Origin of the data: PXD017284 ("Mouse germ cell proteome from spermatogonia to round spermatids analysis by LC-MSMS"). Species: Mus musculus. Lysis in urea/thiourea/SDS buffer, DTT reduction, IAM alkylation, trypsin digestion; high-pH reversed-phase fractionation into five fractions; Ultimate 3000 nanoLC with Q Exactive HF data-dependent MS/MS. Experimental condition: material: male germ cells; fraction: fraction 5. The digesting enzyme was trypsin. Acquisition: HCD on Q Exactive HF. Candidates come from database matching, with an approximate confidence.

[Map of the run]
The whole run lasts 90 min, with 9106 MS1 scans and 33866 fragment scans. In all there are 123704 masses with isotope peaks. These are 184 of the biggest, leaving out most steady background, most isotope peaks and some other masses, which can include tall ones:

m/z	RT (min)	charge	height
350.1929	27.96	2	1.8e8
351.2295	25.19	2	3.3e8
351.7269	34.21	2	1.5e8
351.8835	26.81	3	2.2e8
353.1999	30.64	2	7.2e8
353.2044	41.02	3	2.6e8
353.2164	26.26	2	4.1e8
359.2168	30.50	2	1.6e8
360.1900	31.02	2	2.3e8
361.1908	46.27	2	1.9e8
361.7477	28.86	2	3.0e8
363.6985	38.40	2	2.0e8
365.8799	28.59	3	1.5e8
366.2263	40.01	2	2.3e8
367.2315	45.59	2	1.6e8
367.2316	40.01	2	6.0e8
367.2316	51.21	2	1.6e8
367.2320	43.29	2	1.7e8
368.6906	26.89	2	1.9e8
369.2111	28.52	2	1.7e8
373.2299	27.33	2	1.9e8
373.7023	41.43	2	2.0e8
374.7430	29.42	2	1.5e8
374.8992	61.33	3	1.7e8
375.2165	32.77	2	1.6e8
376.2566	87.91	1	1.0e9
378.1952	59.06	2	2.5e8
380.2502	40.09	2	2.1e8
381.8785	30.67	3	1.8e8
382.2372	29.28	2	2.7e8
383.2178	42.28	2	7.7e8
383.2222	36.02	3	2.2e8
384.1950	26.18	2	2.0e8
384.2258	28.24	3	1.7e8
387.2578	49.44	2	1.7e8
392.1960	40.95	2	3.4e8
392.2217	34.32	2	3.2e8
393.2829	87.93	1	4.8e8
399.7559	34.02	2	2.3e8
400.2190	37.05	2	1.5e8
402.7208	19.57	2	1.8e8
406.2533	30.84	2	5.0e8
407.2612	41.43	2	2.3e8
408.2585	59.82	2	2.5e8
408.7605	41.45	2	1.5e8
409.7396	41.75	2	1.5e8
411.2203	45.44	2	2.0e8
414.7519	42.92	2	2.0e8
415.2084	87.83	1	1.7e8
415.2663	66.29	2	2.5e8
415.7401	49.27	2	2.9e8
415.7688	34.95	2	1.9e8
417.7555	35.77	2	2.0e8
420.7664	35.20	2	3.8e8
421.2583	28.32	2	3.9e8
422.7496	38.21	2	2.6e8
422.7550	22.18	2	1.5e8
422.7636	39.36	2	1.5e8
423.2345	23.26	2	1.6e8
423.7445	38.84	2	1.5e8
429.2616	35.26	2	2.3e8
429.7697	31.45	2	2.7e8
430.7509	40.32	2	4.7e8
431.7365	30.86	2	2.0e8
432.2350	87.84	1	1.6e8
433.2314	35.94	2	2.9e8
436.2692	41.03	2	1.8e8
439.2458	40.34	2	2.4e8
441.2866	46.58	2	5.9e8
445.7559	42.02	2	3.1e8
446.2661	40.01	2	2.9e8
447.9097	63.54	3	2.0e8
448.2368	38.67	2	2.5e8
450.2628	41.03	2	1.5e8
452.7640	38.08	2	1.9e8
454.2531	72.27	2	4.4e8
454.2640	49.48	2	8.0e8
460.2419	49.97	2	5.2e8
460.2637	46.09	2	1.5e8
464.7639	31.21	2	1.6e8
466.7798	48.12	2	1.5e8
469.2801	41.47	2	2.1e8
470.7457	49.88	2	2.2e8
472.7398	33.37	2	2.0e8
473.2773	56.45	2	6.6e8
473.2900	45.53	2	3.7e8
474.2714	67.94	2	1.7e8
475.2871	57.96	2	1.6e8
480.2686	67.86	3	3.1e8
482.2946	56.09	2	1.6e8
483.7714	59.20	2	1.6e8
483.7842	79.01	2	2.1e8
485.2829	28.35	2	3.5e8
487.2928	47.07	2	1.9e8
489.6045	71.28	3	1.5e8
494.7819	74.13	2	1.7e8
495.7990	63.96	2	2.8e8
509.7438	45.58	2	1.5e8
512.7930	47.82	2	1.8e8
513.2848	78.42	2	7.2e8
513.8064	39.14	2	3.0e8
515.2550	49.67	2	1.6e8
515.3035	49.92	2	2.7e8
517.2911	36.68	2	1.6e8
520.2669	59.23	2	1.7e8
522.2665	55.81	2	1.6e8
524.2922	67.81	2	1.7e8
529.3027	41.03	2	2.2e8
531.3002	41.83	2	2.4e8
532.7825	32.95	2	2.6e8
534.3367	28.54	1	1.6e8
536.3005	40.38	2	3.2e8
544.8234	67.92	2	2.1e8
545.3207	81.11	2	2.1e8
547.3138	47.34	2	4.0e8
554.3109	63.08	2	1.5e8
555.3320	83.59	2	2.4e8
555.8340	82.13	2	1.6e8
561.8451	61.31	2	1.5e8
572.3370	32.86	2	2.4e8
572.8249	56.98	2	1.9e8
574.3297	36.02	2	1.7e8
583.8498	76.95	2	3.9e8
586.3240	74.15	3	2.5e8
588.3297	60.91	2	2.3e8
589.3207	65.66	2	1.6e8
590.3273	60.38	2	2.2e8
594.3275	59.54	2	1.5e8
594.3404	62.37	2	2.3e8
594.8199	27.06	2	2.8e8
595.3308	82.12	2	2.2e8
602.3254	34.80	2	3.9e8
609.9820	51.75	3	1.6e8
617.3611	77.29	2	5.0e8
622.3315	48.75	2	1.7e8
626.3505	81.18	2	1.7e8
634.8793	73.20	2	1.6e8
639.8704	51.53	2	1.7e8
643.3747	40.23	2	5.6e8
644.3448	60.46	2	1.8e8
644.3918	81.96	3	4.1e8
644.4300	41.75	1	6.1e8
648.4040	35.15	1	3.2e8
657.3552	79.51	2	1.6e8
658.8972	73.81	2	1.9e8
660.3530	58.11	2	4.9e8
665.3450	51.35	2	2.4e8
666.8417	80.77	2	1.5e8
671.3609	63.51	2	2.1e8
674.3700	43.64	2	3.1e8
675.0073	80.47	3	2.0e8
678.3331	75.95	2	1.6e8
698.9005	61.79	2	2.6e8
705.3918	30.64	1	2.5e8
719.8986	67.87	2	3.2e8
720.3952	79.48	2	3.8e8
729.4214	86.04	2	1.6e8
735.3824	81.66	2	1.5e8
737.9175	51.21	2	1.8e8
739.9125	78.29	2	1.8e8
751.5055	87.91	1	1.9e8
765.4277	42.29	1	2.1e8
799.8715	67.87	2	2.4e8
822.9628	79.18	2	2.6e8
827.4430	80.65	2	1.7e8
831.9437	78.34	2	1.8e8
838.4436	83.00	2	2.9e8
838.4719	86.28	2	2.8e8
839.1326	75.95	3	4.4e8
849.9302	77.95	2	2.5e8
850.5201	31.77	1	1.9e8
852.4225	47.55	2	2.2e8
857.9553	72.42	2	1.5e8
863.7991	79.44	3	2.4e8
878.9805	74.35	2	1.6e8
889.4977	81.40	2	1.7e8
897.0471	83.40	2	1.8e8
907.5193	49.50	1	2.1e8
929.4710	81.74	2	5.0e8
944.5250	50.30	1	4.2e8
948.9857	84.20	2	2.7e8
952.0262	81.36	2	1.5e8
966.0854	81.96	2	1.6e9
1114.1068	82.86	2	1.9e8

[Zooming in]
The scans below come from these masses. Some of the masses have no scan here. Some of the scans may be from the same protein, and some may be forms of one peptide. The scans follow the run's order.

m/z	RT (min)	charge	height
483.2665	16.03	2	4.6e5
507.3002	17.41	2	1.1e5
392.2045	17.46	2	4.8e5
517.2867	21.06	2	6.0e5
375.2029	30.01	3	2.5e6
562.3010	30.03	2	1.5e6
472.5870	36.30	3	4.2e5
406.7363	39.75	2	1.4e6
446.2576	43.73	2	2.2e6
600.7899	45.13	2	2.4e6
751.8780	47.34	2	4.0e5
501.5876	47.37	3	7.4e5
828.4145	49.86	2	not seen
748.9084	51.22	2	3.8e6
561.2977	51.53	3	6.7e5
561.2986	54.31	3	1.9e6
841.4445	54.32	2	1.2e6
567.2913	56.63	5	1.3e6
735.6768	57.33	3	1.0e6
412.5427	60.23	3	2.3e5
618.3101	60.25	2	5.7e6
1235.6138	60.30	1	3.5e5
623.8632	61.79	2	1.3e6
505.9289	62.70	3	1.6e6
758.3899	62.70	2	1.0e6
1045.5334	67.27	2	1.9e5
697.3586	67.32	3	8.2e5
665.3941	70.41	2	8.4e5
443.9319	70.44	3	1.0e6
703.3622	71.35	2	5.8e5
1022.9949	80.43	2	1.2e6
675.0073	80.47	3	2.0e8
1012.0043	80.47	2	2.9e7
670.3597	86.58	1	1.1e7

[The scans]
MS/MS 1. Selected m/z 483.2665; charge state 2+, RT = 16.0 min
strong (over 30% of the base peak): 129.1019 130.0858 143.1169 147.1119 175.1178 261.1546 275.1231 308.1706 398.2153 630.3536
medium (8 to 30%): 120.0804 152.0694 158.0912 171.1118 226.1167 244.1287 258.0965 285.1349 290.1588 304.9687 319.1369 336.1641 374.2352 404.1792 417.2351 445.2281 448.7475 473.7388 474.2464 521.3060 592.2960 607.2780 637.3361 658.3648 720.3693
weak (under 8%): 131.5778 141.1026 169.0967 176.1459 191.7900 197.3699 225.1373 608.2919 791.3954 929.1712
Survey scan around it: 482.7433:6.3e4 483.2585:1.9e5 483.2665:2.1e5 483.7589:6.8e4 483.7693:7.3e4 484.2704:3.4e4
Interpretation: AVHHFLNK
Match confidence: 0.99
Fragment matches: y1-18 (129.1019), a2 (143.1169), y1-17 (130.0858), y2 (261.1546), b3 (308.1706), y6^2 (398.2153), y1 (147.1119), y5 (658.3648), b3-18 (290.1588), y4 (521.3060), y3 (374.2352), a4 (417.2351), y2-17 (244.1287), F immonium (120.0804), b5 (592.2960), b4 (445.2281), b2 (171.1118)

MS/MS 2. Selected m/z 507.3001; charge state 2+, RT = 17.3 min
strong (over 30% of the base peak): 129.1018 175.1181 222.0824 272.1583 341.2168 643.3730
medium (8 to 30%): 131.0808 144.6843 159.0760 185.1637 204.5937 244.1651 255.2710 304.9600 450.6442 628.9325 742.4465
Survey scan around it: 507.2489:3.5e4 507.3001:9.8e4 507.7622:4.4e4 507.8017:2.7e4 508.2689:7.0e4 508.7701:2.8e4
Interpretation: SALVSSKPPK
Match confidence: 0.99
Fragment matches: y3 (341.2168), y1-18 (129.1018), b3 (272.1583), y6 (643.3730), a2 (131.0808), y7 (742.4465), b2 (159.0760), y2 (244.1651)

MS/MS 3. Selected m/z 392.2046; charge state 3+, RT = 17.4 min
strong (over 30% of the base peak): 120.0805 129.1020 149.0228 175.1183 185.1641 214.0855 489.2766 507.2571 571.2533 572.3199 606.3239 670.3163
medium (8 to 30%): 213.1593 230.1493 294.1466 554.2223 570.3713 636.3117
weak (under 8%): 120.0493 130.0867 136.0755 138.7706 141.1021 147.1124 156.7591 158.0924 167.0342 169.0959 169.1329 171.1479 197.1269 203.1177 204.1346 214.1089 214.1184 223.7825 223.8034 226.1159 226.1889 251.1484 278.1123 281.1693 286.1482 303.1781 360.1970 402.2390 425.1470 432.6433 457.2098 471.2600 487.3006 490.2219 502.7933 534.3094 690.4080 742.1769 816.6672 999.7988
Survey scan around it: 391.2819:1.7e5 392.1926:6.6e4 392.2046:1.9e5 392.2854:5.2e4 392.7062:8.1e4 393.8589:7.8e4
Interpretation: no confident match

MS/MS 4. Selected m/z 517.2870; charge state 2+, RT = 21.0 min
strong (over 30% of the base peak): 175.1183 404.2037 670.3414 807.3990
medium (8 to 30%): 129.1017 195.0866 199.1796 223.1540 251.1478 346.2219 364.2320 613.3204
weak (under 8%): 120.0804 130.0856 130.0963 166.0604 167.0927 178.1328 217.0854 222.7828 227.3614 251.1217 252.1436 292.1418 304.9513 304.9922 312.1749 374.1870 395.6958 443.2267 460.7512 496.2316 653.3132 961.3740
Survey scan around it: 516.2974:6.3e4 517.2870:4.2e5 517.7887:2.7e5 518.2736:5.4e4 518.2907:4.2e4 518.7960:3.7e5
Interpretation: ILHGGMIHR
Match confidence: 0.99
Fragment matches: y6 (670.3414), y7^2 (404.2037), y1 (175.1183), y7 (807.3990), a2 (199.1796), internal LH (251.1478), y5 (613.3204), internal HG (195.0866), b3 (364.2320), internal LH-28 (223.1540), b3-18 (346.2219), y6-17 (653.3132), internal HG-28 (167.0927), y2 (312.1749)

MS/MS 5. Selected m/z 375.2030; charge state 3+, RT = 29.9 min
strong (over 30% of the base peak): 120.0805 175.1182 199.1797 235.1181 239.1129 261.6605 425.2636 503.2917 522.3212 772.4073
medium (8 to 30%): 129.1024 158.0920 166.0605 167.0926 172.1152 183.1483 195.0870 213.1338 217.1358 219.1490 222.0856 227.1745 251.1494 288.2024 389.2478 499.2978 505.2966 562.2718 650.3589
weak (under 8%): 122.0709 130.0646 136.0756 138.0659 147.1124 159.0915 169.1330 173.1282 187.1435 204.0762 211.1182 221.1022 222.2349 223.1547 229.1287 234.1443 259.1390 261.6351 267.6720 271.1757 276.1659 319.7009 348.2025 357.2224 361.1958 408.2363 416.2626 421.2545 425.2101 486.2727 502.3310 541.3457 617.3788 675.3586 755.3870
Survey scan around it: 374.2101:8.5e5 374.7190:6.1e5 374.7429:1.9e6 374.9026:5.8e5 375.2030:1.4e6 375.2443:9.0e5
Interpretation: LTHPISNWR
Match confidence: 0.99
Fragment matches: y1 (175.1182), y6 (772.4073), y4 (562.2718), y1-17 (158.0920), W immonium (159.0915), y2 (361.1958), y6-17 (755.3870), y5 (675.3586), a2 (187.1435)

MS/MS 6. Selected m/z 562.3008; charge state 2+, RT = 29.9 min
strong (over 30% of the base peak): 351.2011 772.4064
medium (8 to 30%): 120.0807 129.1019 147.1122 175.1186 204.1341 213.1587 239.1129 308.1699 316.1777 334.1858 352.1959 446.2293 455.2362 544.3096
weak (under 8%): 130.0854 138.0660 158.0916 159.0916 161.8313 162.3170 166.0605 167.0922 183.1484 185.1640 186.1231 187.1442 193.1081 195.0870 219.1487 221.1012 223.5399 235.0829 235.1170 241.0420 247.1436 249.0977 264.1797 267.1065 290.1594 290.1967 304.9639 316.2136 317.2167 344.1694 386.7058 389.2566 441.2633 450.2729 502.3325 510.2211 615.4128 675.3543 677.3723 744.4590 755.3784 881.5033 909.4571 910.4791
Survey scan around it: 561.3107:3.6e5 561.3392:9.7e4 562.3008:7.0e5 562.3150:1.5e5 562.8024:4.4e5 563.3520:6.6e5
Same neutral mass as scan 5, at another charge and at about the same time. Shared peaks include that scan's y1, y5 and y6.
Interpretation: LTHPISNWR
Match confidence: 0.90
Fragment matches: y6 (772.4064), y1 (175.1186), b3-18 (334.1858), y7-18^2 (446.2293), b3 (352.1959), internal TH (239.1129), b6-18^2 (316.1777), y7^2 (455.2362), y5 (675.3543), internal HP (235.1170), y6^2 (386.7058), y6-17 (755.3784), W immonium (159.0916), y2-17 (344.1694), y1-17 (158.0916), y7 (909.4571), a2 (187.1442), internal TH-18 (221.1012)

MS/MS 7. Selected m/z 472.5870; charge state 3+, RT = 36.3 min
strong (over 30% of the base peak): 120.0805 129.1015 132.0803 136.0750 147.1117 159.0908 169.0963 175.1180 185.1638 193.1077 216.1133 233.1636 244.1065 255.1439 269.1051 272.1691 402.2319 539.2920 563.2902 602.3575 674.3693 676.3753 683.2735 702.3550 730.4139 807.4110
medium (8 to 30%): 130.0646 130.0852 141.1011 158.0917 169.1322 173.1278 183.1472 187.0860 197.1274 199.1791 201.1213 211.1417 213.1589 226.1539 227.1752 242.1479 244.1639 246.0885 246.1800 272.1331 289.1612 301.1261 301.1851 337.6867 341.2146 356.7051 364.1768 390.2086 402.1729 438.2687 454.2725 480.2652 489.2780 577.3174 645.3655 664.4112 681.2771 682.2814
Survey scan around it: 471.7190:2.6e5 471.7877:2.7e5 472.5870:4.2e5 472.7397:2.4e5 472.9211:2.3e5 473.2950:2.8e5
Interpretation: IQNTWVPPPHAR
Match confidence: 0.90
Fragment matches: y1 (175.1180), y6 (674.3693), W immonium (159.0908), y5 (577.3174), y4 (480.2652), y1-17 (158.0917), b2 (242.1479), y5^2 (289.1612), y6^2 (337.6867)
Probable co-eluting peptide: VLQIVTNR, 2+, precursor 471.79. Ions: b2 (213.1589), b3 (341.2146), y3 (390.2086), y4 (489.2780), y5 (602.3575), y6 (730.4139)

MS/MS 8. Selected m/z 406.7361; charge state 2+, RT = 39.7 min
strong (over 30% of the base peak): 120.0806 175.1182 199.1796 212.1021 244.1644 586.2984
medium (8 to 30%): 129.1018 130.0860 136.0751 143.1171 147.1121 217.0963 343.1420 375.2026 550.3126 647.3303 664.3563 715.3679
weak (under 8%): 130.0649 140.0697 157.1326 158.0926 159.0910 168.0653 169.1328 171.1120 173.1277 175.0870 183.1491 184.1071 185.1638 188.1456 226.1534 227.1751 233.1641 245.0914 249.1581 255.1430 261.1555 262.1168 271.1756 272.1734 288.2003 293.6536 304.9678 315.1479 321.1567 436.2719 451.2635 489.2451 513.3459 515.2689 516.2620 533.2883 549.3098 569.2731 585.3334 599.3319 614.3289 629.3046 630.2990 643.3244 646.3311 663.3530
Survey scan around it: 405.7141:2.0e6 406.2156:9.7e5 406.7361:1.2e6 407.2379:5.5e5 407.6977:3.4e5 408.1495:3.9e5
Interpretation: LLPNMPK
Match confidence: 0.99
Fragment matches: a2 (199.1796), y5 (586.2984), y2 (244.1644), internal PNM (343.1420), y1 (147.1121), y1-18 (129.1018), y3 (375.2026), y1-17 (130.0860), y5^2 (293.6536), b2 (227.1751), y4 (489.2451), y2-18 (226.1534), y5-17 (569.2731)

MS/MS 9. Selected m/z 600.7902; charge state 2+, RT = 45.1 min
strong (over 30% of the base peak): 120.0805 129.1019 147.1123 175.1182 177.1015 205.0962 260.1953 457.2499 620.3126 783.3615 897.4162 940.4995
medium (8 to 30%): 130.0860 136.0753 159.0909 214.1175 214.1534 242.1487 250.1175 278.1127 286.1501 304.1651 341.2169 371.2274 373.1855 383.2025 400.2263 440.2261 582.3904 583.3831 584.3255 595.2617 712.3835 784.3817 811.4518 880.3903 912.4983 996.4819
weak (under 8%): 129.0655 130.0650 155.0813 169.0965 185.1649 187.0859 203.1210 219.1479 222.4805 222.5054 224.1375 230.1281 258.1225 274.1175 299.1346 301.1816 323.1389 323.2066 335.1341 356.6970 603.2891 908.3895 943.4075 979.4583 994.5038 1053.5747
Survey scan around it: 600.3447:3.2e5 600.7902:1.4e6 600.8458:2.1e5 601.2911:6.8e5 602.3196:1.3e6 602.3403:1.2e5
Interpretation: GFVNYYGPQR
Match confidence: 0.99
Fragment matches: a2 (177.1015), y7 (897.4162), F immonium (120.0805), y5 (620.3126), y4 (457.2499), b2 (205.0962), y1 (175.1182), Y immonium (136.0753), y8 (996.4819), internal VN (214.1175), y4-17 (440.2261), y3 (400.2263), y3-17 (383.2025), b8-18 (880.3903), internal NY-28 (250.1175), b3 (304.1651), internal NY (278.1127), b3-18 (286.1501), b2-18 (187.0859), y5-17 (603.2891), y8-17 (979.4583), internal GP (155.0813)

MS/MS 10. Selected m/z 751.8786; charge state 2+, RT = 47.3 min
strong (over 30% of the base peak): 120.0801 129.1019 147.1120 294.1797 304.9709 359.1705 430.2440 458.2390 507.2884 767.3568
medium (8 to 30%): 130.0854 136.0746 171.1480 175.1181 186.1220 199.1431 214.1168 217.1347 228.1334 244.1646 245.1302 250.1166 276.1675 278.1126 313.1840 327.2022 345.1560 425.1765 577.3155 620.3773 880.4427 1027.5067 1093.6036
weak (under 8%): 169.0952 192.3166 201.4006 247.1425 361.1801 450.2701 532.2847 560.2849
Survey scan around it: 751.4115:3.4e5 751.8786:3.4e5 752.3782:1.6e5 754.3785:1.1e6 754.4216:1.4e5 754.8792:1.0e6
Interpretation: VVNYFIPTHC[+57.0215]PR
Match confidence: 0.99
Fragment matches: y6 (767.3568), b4-18 (458.2390), F immonium (120.0801), b3 (313.1840), y1 (175.1181), y8 (1027.5067), internal NYF (425.1765), y7 (880.4427), a2 (171.1480), b2 (199.1431), Y immonium (136.0746)

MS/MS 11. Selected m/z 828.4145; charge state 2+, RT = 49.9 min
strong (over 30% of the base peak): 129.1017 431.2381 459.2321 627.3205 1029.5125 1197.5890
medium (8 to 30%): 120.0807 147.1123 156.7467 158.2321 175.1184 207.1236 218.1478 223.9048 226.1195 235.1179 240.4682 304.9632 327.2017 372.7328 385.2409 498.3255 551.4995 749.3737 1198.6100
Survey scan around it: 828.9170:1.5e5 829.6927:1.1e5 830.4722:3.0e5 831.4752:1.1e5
Interpretation: [-17.0265]-QLPHPAPPLQASC[+57.0215]TR
Match confidence: 0.60
Fragment matches: y11 (1197.5890), y9 (1029.5125), b4 (459.2321), a4 (431.2381), b6 (627.3205), internal PH-28 (207.1236), internal PH (235.1179), y1 (175.1184)

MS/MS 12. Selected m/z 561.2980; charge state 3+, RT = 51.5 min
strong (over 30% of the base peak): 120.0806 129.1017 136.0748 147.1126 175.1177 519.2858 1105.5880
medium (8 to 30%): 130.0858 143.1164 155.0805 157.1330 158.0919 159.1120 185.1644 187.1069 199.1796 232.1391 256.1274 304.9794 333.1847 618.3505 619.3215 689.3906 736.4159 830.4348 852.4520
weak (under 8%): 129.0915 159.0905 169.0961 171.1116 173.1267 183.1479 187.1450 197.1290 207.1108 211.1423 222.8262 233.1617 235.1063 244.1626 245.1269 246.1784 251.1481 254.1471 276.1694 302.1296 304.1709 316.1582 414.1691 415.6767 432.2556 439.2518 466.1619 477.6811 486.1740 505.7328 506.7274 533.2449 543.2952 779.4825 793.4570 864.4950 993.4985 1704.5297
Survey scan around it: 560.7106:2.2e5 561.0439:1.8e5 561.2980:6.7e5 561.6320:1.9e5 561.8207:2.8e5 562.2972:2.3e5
Interpretation: VSN[+0.9840]FKPGVYAVSVTGR
Match confidence: 0.98
Fragment matches: y5 (519.2858), Y immonium (136.0748), F immonium (120.0806), y11 (1105.5880), y1 (175.1177), a2 (159.1120), y6 (618.3505), b2 (187.1069), internal PG (155.0805), y7 (689.3906), y3 (333.1847), y2 (232.1391), y8 (852.4520), internal AV-28 (143.1164), b8 (830.4348), y1-17 (158.0919), internal YA (235.1063), y4 (432.2556), internal AV (171.1116), internal PGV (254.1471), y3-17 (316.1582), internal YA-28 (207.1108), b3 (302.1296), b9 (993.4985), internal FK (276.1694), b2-18 (169.0961)

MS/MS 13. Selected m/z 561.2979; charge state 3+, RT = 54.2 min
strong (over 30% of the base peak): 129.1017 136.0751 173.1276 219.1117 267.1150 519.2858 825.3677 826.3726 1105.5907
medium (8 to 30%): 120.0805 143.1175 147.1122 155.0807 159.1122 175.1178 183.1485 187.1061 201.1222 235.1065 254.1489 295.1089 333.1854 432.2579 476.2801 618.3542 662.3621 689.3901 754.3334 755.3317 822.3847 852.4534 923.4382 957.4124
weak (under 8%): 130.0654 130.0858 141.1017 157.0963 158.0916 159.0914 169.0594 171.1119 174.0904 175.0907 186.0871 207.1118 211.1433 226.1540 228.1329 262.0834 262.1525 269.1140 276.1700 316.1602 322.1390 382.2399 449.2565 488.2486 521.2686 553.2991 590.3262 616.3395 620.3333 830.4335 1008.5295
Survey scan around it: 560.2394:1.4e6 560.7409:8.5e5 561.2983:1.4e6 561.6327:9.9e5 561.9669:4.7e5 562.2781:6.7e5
Same precursor as scan 12, but 3 min later. Shared peaks include that scan's y1, y3, y4, y5, y6, y7, y8 and y11.
Interpretation: VSN[+0.9840]FKPGVYAVSVTGR
Match confidence: 0.95
Fragment matches: Y immonium (136.0751), y11 (1105.5907), y5 (519.2858), y1 (175.1178), F immonium (120.0805), a2 (159.1122), y6 (618.3542), b2 (187.1061), y7 (689.3901), y3 (333.1854), y8 (852.4534), y4 (432.2579), internal PGV (254.1489), y1-17 (158.0916), y3-17 (316.1602), b9-18^2 (488.2486), y11^2 (553.2991), b8 (830.4335), internal KPGV (382.2399)

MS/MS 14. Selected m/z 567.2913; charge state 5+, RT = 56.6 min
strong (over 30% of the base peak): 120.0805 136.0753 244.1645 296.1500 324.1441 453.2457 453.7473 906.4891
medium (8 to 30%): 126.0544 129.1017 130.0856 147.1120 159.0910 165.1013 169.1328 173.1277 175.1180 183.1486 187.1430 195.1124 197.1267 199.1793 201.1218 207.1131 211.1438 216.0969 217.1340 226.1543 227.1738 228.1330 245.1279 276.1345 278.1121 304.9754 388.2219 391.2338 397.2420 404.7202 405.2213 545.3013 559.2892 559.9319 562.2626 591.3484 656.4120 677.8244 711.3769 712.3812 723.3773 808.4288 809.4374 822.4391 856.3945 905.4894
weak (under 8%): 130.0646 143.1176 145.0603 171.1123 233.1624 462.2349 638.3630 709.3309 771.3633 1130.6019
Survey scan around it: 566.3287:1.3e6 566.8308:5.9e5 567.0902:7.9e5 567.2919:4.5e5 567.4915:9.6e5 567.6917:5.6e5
Interpretation: GSFQEVHRPPGLQMHPVQSQSLFPK at M+1
Match confidence: 0.90
Fragment matches: F immonium (120.0805), y2 (244.1645), y1-18 (129.1017), y1 (147.1120), y5 (591.3484), y3 (391.2338), y2-18 (226.1543), y1-17 (130.0856), b2 (145.0603)

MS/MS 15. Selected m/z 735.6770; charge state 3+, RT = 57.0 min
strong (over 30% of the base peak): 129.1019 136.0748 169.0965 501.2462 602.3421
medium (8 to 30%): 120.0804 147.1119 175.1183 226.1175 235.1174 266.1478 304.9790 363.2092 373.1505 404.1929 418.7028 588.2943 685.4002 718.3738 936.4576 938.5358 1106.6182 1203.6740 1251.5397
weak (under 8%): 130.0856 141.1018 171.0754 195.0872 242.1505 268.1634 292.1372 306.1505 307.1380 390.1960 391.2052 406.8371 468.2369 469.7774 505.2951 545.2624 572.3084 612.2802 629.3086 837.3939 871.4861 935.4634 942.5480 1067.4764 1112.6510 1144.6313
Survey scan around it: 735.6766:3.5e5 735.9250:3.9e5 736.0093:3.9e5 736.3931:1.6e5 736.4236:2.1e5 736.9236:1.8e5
Interpretation: QSSFLPHGVPSSGYMQPPC[+57.0215]K at M+1
Match confidence: 0.90
Fragment matches: y4 (501.2462), Y immonium (136.0748), y1-18 (129.1019), F immonium (120.0804), b8-18^2 (418.7028), y3 (404.1929), b9-17 (936.4576), internal PH (235.1174), y1 (147.1119), y11 (1251.5397), internal QP (226.1175), y5-17 (612.2802), b7-18^2 (390.1960), internal PHGV (391.2052), b5-18 (545.2624), y2 (307.1380), y1-17 (130.0856), internal HG (195.0872), internal PHG (292.1372), y5 (629.3086), b9-18 (935.4634), b9-18^2 (468.2369)

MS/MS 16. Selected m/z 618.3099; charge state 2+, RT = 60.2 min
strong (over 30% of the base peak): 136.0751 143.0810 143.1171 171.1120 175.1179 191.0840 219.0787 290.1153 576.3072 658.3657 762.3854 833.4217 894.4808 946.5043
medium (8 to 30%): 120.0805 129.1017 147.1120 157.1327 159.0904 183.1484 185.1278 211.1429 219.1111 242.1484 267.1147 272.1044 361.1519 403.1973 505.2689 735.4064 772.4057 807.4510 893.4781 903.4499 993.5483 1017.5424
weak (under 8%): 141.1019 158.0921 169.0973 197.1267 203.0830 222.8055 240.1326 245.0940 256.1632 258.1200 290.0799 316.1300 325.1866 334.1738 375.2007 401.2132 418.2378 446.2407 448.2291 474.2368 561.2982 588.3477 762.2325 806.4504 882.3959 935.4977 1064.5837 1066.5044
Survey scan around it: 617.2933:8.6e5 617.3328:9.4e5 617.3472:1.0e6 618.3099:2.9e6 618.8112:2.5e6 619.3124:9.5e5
Interpretation: SMALAWASSGVR
Match confidence: 0.99
Fragment matches: y8 (833.4217), y7 (762.3854), b2 (219.0787), b3 (290.1153), y6 (576.3072), a2 (191.0840), y1 (175.1179), y9 (946.5043), y5 (505.2689), y10 (1017.5424), W immonium (159.0904), internal AL-28 (157.1327), internal AL (185.1278), b3-18 (272.1044), b4 (403.1973), internal ALA (256.1632), y4 (418.2378), b5 (474.2368), internal MA (203.0830), y1-17 (158.0921), a4 (375.2007), internal AW (258.1200), y4-17 (401.2132), a5 (446.2407)

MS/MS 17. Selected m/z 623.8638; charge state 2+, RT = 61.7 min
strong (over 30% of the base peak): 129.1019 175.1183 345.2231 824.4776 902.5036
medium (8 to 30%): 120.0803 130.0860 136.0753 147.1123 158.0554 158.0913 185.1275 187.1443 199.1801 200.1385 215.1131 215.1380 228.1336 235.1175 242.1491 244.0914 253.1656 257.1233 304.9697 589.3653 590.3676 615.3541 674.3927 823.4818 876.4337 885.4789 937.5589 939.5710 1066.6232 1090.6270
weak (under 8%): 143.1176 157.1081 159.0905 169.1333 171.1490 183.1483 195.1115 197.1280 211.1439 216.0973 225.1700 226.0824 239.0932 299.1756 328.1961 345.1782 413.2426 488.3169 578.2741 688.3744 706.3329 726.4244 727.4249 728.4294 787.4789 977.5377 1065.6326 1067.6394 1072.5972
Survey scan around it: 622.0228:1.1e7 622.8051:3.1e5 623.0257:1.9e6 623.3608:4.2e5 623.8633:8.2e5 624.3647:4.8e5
Interpretation: RLQYLIDLGR
Match confidence: 0.99
Fragment matches: y3 (345.2231), b7 (902.5036), y1 (175.1183), prec-17^2 (615.3541), y1-17 (158.0913), b7-17 (885.4789), Y immonium (136.0753), y9 (1090.6270), y2-17 (215.1131), internal LQ (242.1491), b5 (674.3927), b2-17 (253.1656), y3-17 (328.1961), y1-18 (157.1081), y8 (977.5377), b6 (787.4789)

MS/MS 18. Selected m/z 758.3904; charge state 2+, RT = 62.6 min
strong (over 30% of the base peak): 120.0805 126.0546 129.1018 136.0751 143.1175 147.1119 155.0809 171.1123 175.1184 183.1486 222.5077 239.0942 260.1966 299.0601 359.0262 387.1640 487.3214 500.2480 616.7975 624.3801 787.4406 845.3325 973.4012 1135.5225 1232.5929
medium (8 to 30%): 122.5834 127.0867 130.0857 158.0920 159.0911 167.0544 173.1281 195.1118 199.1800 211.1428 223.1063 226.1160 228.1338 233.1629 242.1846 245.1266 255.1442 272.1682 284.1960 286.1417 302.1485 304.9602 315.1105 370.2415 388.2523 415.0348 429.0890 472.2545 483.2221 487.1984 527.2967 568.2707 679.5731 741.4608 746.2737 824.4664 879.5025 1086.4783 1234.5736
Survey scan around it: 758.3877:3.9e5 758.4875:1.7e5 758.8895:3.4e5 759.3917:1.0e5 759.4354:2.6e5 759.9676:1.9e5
Interpretation: GLLPGC[+57.0215]MYHVQLK
Match confidence: 0.99
Fragment matches: y10 (1232.5929), y1-18 (129.1018), b2 (171.1123), y10^2 (616.7975), y2 (260.1966), a2 (143.1175), y1 (147.1119), y5 (624.3801), Y immonium (136.0751), y4 (487.3214), y6 (787.4406), internal PGC[+57.0215]MYH (746.2737), internal PGC[+57.0215] (315.1105), y1-17 (130.0857), y3 (388.2523), b3 (284.1960), y3-18 (370.2415), y2-18 (242.1846), y9^2 (568.2707)

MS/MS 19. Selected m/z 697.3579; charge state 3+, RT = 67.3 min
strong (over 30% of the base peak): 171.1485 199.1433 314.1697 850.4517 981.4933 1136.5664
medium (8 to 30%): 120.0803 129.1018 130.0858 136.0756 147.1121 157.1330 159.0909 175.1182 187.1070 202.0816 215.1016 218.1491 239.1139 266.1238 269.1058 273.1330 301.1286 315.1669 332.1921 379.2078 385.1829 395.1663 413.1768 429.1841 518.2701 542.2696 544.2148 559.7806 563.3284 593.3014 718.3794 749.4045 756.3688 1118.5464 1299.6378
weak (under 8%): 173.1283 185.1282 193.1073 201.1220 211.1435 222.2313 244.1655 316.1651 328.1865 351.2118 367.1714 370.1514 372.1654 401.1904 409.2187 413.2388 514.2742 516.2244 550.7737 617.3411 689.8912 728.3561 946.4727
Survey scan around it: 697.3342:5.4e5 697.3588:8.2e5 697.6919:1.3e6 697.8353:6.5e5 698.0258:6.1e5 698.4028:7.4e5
Interpretation: VVDVIGAHYPGTYTVWNAK
Match confidence: 0.99
Fragment matches: a2 (171.1485), y10 (1136.5664), b3 (314.1697), b2 (199.1433), internal GAH (266.1238), y4 (518.2701), Y immonium (136.0756), y1-18 (129.1018), internal HY (301.1286), y3-17 (315.1669), W immonium (159.0909), y1 (147.1121), y10-18 (1118.5464), internal VD-28 (187.1070), y10-18^2 (559.7806), y3 (332.1921), internal GAHY (429.1841), internal VD (215.1016), y6 (718.3794), y2 (218.1491), y1-17 (130.0858), internal HY-28 (273.1330), y11 (1299.6378), internal IGAH (379.2078), b4 (413.2388), y5 (617.3411), y17^2 (946.4727), internal AHY (372.1654), b14-18^2 (728.3561), y2-17 (201.1220), internal DVI (328.1865)
Probable co-eluting peptide: SSTHMTWGALFR, 2+, precursor 697.33. Ions: y1 (175.1182), b4 (413.1768), b5 (544.2148), y5 (563.3284), y6 (749.4045), y7 (850.4517), y8 (981.4933)

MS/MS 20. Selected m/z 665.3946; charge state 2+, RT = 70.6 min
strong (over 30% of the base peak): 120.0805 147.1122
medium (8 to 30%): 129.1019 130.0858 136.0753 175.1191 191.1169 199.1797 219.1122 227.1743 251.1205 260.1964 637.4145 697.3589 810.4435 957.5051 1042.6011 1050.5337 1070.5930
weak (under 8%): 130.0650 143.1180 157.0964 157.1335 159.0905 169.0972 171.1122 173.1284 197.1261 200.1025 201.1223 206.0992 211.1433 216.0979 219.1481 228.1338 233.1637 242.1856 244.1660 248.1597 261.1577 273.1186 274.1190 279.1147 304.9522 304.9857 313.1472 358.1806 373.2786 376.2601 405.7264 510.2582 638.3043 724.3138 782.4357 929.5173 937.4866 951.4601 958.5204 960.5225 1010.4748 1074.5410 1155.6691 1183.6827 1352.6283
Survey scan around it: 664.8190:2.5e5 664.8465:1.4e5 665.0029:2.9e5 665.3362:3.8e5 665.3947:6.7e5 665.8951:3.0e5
Interpretation: NSRPEIIFLLK
Match confidence: 0.99
Fragment matches: F immonium (120.0805), y1 (147.1122), b8 (957.5051), y1-18 (129.1019), b9 (1070.5930), b7 (810.4435), y1-17 (130.0858), y2 (260.1964), b6 (697.3589), internal II-28 (199.1797), internal II (227.1743), a9 (1042.6011), b10 (1183.6827), a8 (929.5173), y3 (373.2786), y2-18 (242.1856), internal IF (261.1577), internal IF-28 (233.1637), b3 (358.1806), b7^2 (405.7264)

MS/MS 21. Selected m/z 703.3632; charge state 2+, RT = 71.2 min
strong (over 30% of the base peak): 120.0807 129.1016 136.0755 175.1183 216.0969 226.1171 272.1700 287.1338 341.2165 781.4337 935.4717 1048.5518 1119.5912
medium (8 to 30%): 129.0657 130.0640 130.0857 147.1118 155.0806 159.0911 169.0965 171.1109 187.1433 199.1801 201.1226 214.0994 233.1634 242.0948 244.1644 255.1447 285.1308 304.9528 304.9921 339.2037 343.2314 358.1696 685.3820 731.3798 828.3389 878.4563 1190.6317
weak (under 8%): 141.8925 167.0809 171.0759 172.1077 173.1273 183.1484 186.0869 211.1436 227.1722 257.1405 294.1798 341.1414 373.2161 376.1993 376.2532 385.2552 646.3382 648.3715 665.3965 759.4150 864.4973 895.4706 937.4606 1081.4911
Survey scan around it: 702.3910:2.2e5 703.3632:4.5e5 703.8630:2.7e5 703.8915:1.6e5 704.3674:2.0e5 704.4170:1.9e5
Interpretation: TNAALGFSQMLPR
Match confidence: 0.99
Fragment matches: y8 (935.4717), b2 (216.0969), F immonium (120.0807), b3 (287.1338), y9 (1048.5518), y2 (272.1700), y1 (175.1183), y10 (1119.5912), b4 (358.1696), y6 (731.3798), y7 (878.4563), y11 (1190.6317), internal LG (171.1109), y2-17 (255.1447), internal NA (186.0869), internal LP-28 (183.1484), b4-17 (341.1414), y3 (385.2552), internal LP (211.1436)

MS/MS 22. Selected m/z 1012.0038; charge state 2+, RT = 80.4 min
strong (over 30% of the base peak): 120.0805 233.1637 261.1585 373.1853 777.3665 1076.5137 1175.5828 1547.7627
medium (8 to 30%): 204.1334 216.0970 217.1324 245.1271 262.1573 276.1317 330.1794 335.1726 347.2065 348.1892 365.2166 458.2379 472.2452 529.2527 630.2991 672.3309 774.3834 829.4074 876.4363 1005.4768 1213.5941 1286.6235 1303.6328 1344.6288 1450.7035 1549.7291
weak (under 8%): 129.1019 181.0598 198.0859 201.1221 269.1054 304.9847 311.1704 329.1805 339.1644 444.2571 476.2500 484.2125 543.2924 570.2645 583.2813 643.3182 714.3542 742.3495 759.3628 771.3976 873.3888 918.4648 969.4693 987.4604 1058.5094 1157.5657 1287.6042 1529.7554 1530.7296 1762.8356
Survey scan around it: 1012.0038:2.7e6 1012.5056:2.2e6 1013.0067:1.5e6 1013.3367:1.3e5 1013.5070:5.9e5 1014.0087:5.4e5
Interpretation: FLSQPFQVAEVFTGHMGK
Match confidence: 0.99
Fragment matches: a2 (233.1637), y14 (1547.7627), b2 (261.1585), F immonium (120.0805), y10 (1076.5137), internal QPF (373.1853), y11 (1175.5828), y7 (777.3665), internal SQ (216.0970), y8 (876.4363), y6 (630.2991), y9 (1005.4768), y5 (529.2527), internal PF-28 (217.1324), internal PF (245.1271), b3 (348.1892), y3 (335.1726), y12 (1303.6328), b3-18 (330.1794), y12-17 (1286.6235), y13 (1450.7035), y14^2 (774.3834), internal FQ (276.1317), b4-18 (458.2379), internal PFQVAE (672.3309), y2 (204.1334), y15-18^2 (829.4074), y14-18 (1529.7554), internal PFQVA (543.2924), b4 (476.2500), y10-18 (1058.5094), y9-18 (987.4604), internal LS (201.1221), y1-18 (129.1019), internal HM (269.1054), y16 (1762.8356), y7-18 (759.3628), internal SQ-18 (198.0859), y14-17 (1530.7296), internal LSQ-18 (311.1704), y11-18 (1157.5657), y12-18^2 (643.3182), internal LSQ (329.1805)

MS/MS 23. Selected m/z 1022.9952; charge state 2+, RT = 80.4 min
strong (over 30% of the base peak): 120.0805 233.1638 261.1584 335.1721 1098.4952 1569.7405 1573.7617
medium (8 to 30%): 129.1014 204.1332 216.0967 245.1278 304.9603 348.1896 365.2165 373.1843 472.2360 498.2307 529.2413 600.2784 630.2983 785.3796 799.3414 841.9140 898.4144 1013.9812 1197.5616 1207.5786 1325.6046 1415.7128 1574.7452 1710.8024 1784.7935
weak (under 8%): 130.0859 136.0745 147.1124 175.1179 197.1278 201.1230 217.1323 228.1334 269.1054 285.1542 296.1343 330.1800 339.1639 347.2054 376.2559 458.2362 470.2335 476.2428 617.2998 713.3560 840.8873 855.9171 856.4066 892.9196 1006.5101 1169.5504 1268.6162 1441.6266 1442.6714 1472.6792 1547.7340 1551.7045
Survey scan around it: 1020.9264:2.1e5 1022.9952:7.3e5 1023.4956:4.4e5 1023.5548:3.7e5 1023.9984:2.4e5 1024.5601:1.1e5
Against scan 22, this peptide measures about 21.98 Da heavier. The peaks in common include that scan's b2, b3, b4, y2, y3 and y6. Moved by the same mass: scan 22's y10 to 1098.4952, y11 to 1197.5616, y12 to 1325.6046, y13 to 1472.6792, y14 to 1569.7405.
Interpretation: FLSQPFQVAEVFTGHMGK with a sodium ion in place of a proton (+21.982 Da) (unlocalised)
Match confidence: 0.90
Fragment matches: y14 (1569.7405), a2 (233.1638), b2 (261.1584), F immonium (120.0805), y3 (335.1721), b14 (1573.7617), y10 (1098.4952), y11 (1197.5616), internal QPF (373.1843), y14^2 (785.3796), internal SQ (216.0967), y1-18 (129.1014), prec-18^2 (1013.9812), b3 (348.1896), y2 (204.1332), y4 (472.2360), b15 (1710.8024), y12 (1325.6046), internal PF (245.1278), y6 (630.2983), b12 (1415.7128), internal HM (269.1054), b4-18 (458.2362), y1 (147.1124), internal PF-28 (217.1323), b15^2 (855.9171), b3-18 (330.1800), internal LS (201.1230), b4 (476.2428), b11 (1268.6162), internal QV (228.1334), y13 (1472.6792), y15-17^2 (840.8873), y16^2 (892.9196), y14-18 (1551.7045), b10 (1169.5504), internal TGH (296.1343), y1-17 (130.0859)

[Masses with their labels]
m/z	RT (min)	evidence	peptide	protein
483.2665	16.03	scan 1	AVHHFLNK	Pus7l
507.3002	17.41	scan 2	SALVSSKPPK	Champ1
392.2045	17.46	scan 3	no label	-
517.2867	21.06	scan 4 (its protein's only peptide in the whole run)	ILHGGMIHR	Mpp1 (rests on one peptide)
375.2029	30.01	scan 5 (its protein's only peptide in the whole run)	LTHPISNWR	Lpcat2 (rests on one peptide)
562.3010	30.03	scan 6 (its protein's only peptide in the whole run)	LTHPISNWR	Lpcat2 (rests on one peptide)
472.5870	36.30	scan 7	IQNTWVPPPHAR	Scaf8
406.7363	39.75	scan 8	LLPNMPK	Cabin1
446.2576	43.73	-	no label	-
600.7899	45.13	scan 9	GFVNYYGPQR	Pus7l
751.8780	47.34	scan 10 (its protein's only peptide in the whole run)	VVNYFIPTHC[+57.0215]PR	Shprh (rests on one peptide)
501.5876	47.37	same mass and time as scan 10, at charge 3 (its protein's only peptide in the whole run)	VVNYFIPTHC[+57.0215]PR	Shprh (rests on one peptide)
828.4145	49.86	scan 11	[-17.0265]-QLPHPAPPLQASC[+57.0215]TR (uncertain)	Cecr2, if the peptide is right
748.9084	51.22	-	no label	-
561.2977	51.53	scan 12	VSN[+0.9840]FKPGVYAVSVTGR	Supt4h1a (or a close relative)
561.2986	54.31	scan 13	VSN[+0.9840]FKPGVYAVSVTGR	Supt4h1a (or a close relative)
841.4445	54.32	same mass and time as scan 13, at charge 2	VSN[+0.9840]FKPGVYAVSVTGR	Supt4h1a (or a close relative)
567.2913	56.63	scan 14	GSFQEVHRPPGLQMHPVQSQSLFPK at M+1	Cecr2
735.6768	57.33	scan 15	QSSFLPHGVPSSGYMQPPC[+57.0215]K at M+1	Cecr2
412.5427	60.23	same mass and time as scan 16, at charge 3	SMALAWASSGVR	Pecr
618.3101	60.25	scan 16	SMALAWASSGVR	Pecr
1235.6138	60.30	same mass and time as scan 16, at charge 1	SMALAWASSGVR	Pecr
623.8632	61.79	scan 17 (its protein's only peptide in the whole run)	RLQYLIDLGR	Mrpl15 (rests on one peptide)
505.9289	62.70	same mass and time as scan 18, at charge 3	GLLPGC[+57.0215]MYHVQLK	Nomo1
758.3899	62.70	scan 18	GLLPGC[+57.0215]MYHVQLK	Nomo1
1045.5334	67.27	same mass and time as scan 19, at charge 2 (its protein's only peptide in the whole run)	VVDVIGAHYPGTYTVWNAK	Galc (rests on one peptide)
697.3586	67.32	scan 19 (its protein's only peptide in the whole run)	VVDVIGAHYPGTYTVWNAK	Galc (rests on one peptide)
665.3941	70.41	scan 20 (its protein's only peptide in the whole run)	NSRPEIIFLLK	DSCC1 (rests on one peptide)
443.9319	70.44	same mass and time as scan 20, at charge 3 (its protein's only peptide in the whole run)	NSRPEIIFLLK	DSCC1 (rests on one peptide)
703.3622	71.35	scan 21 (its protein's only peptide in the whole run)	TNAALGFSQMLPR	Spg7 (rests on one peptide)
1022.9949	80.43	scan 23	FLSQPFQVAEVFTGHMGK with a sodium ion in place of a proton (+21.982 Da) (unlocalised)	Atp5f1b
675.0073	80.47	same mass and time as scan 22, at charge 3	FLSQPFQVAEVFTGHMGK	Atp5f1b
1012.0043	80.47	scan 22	FLSQPFQVAEVFTGHMGK	Atp5f1b
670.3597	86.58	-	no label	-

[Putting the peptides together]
- Scans 1 and 9: 2 peptides of Pseudouridylate synthase PUS7L (Pus7l, Q8CE46). These scans cover residues 245-252 and 424-433 of its 702 residues.
- Scans 14 and 15: 2 peptides of Chromatin remodeling regulator CECR2 (Cecr2, E9Q2Z1). These scans cover residues 815-834 and 1405-1429 of its 1453 residues. Scan 11 may belong here too.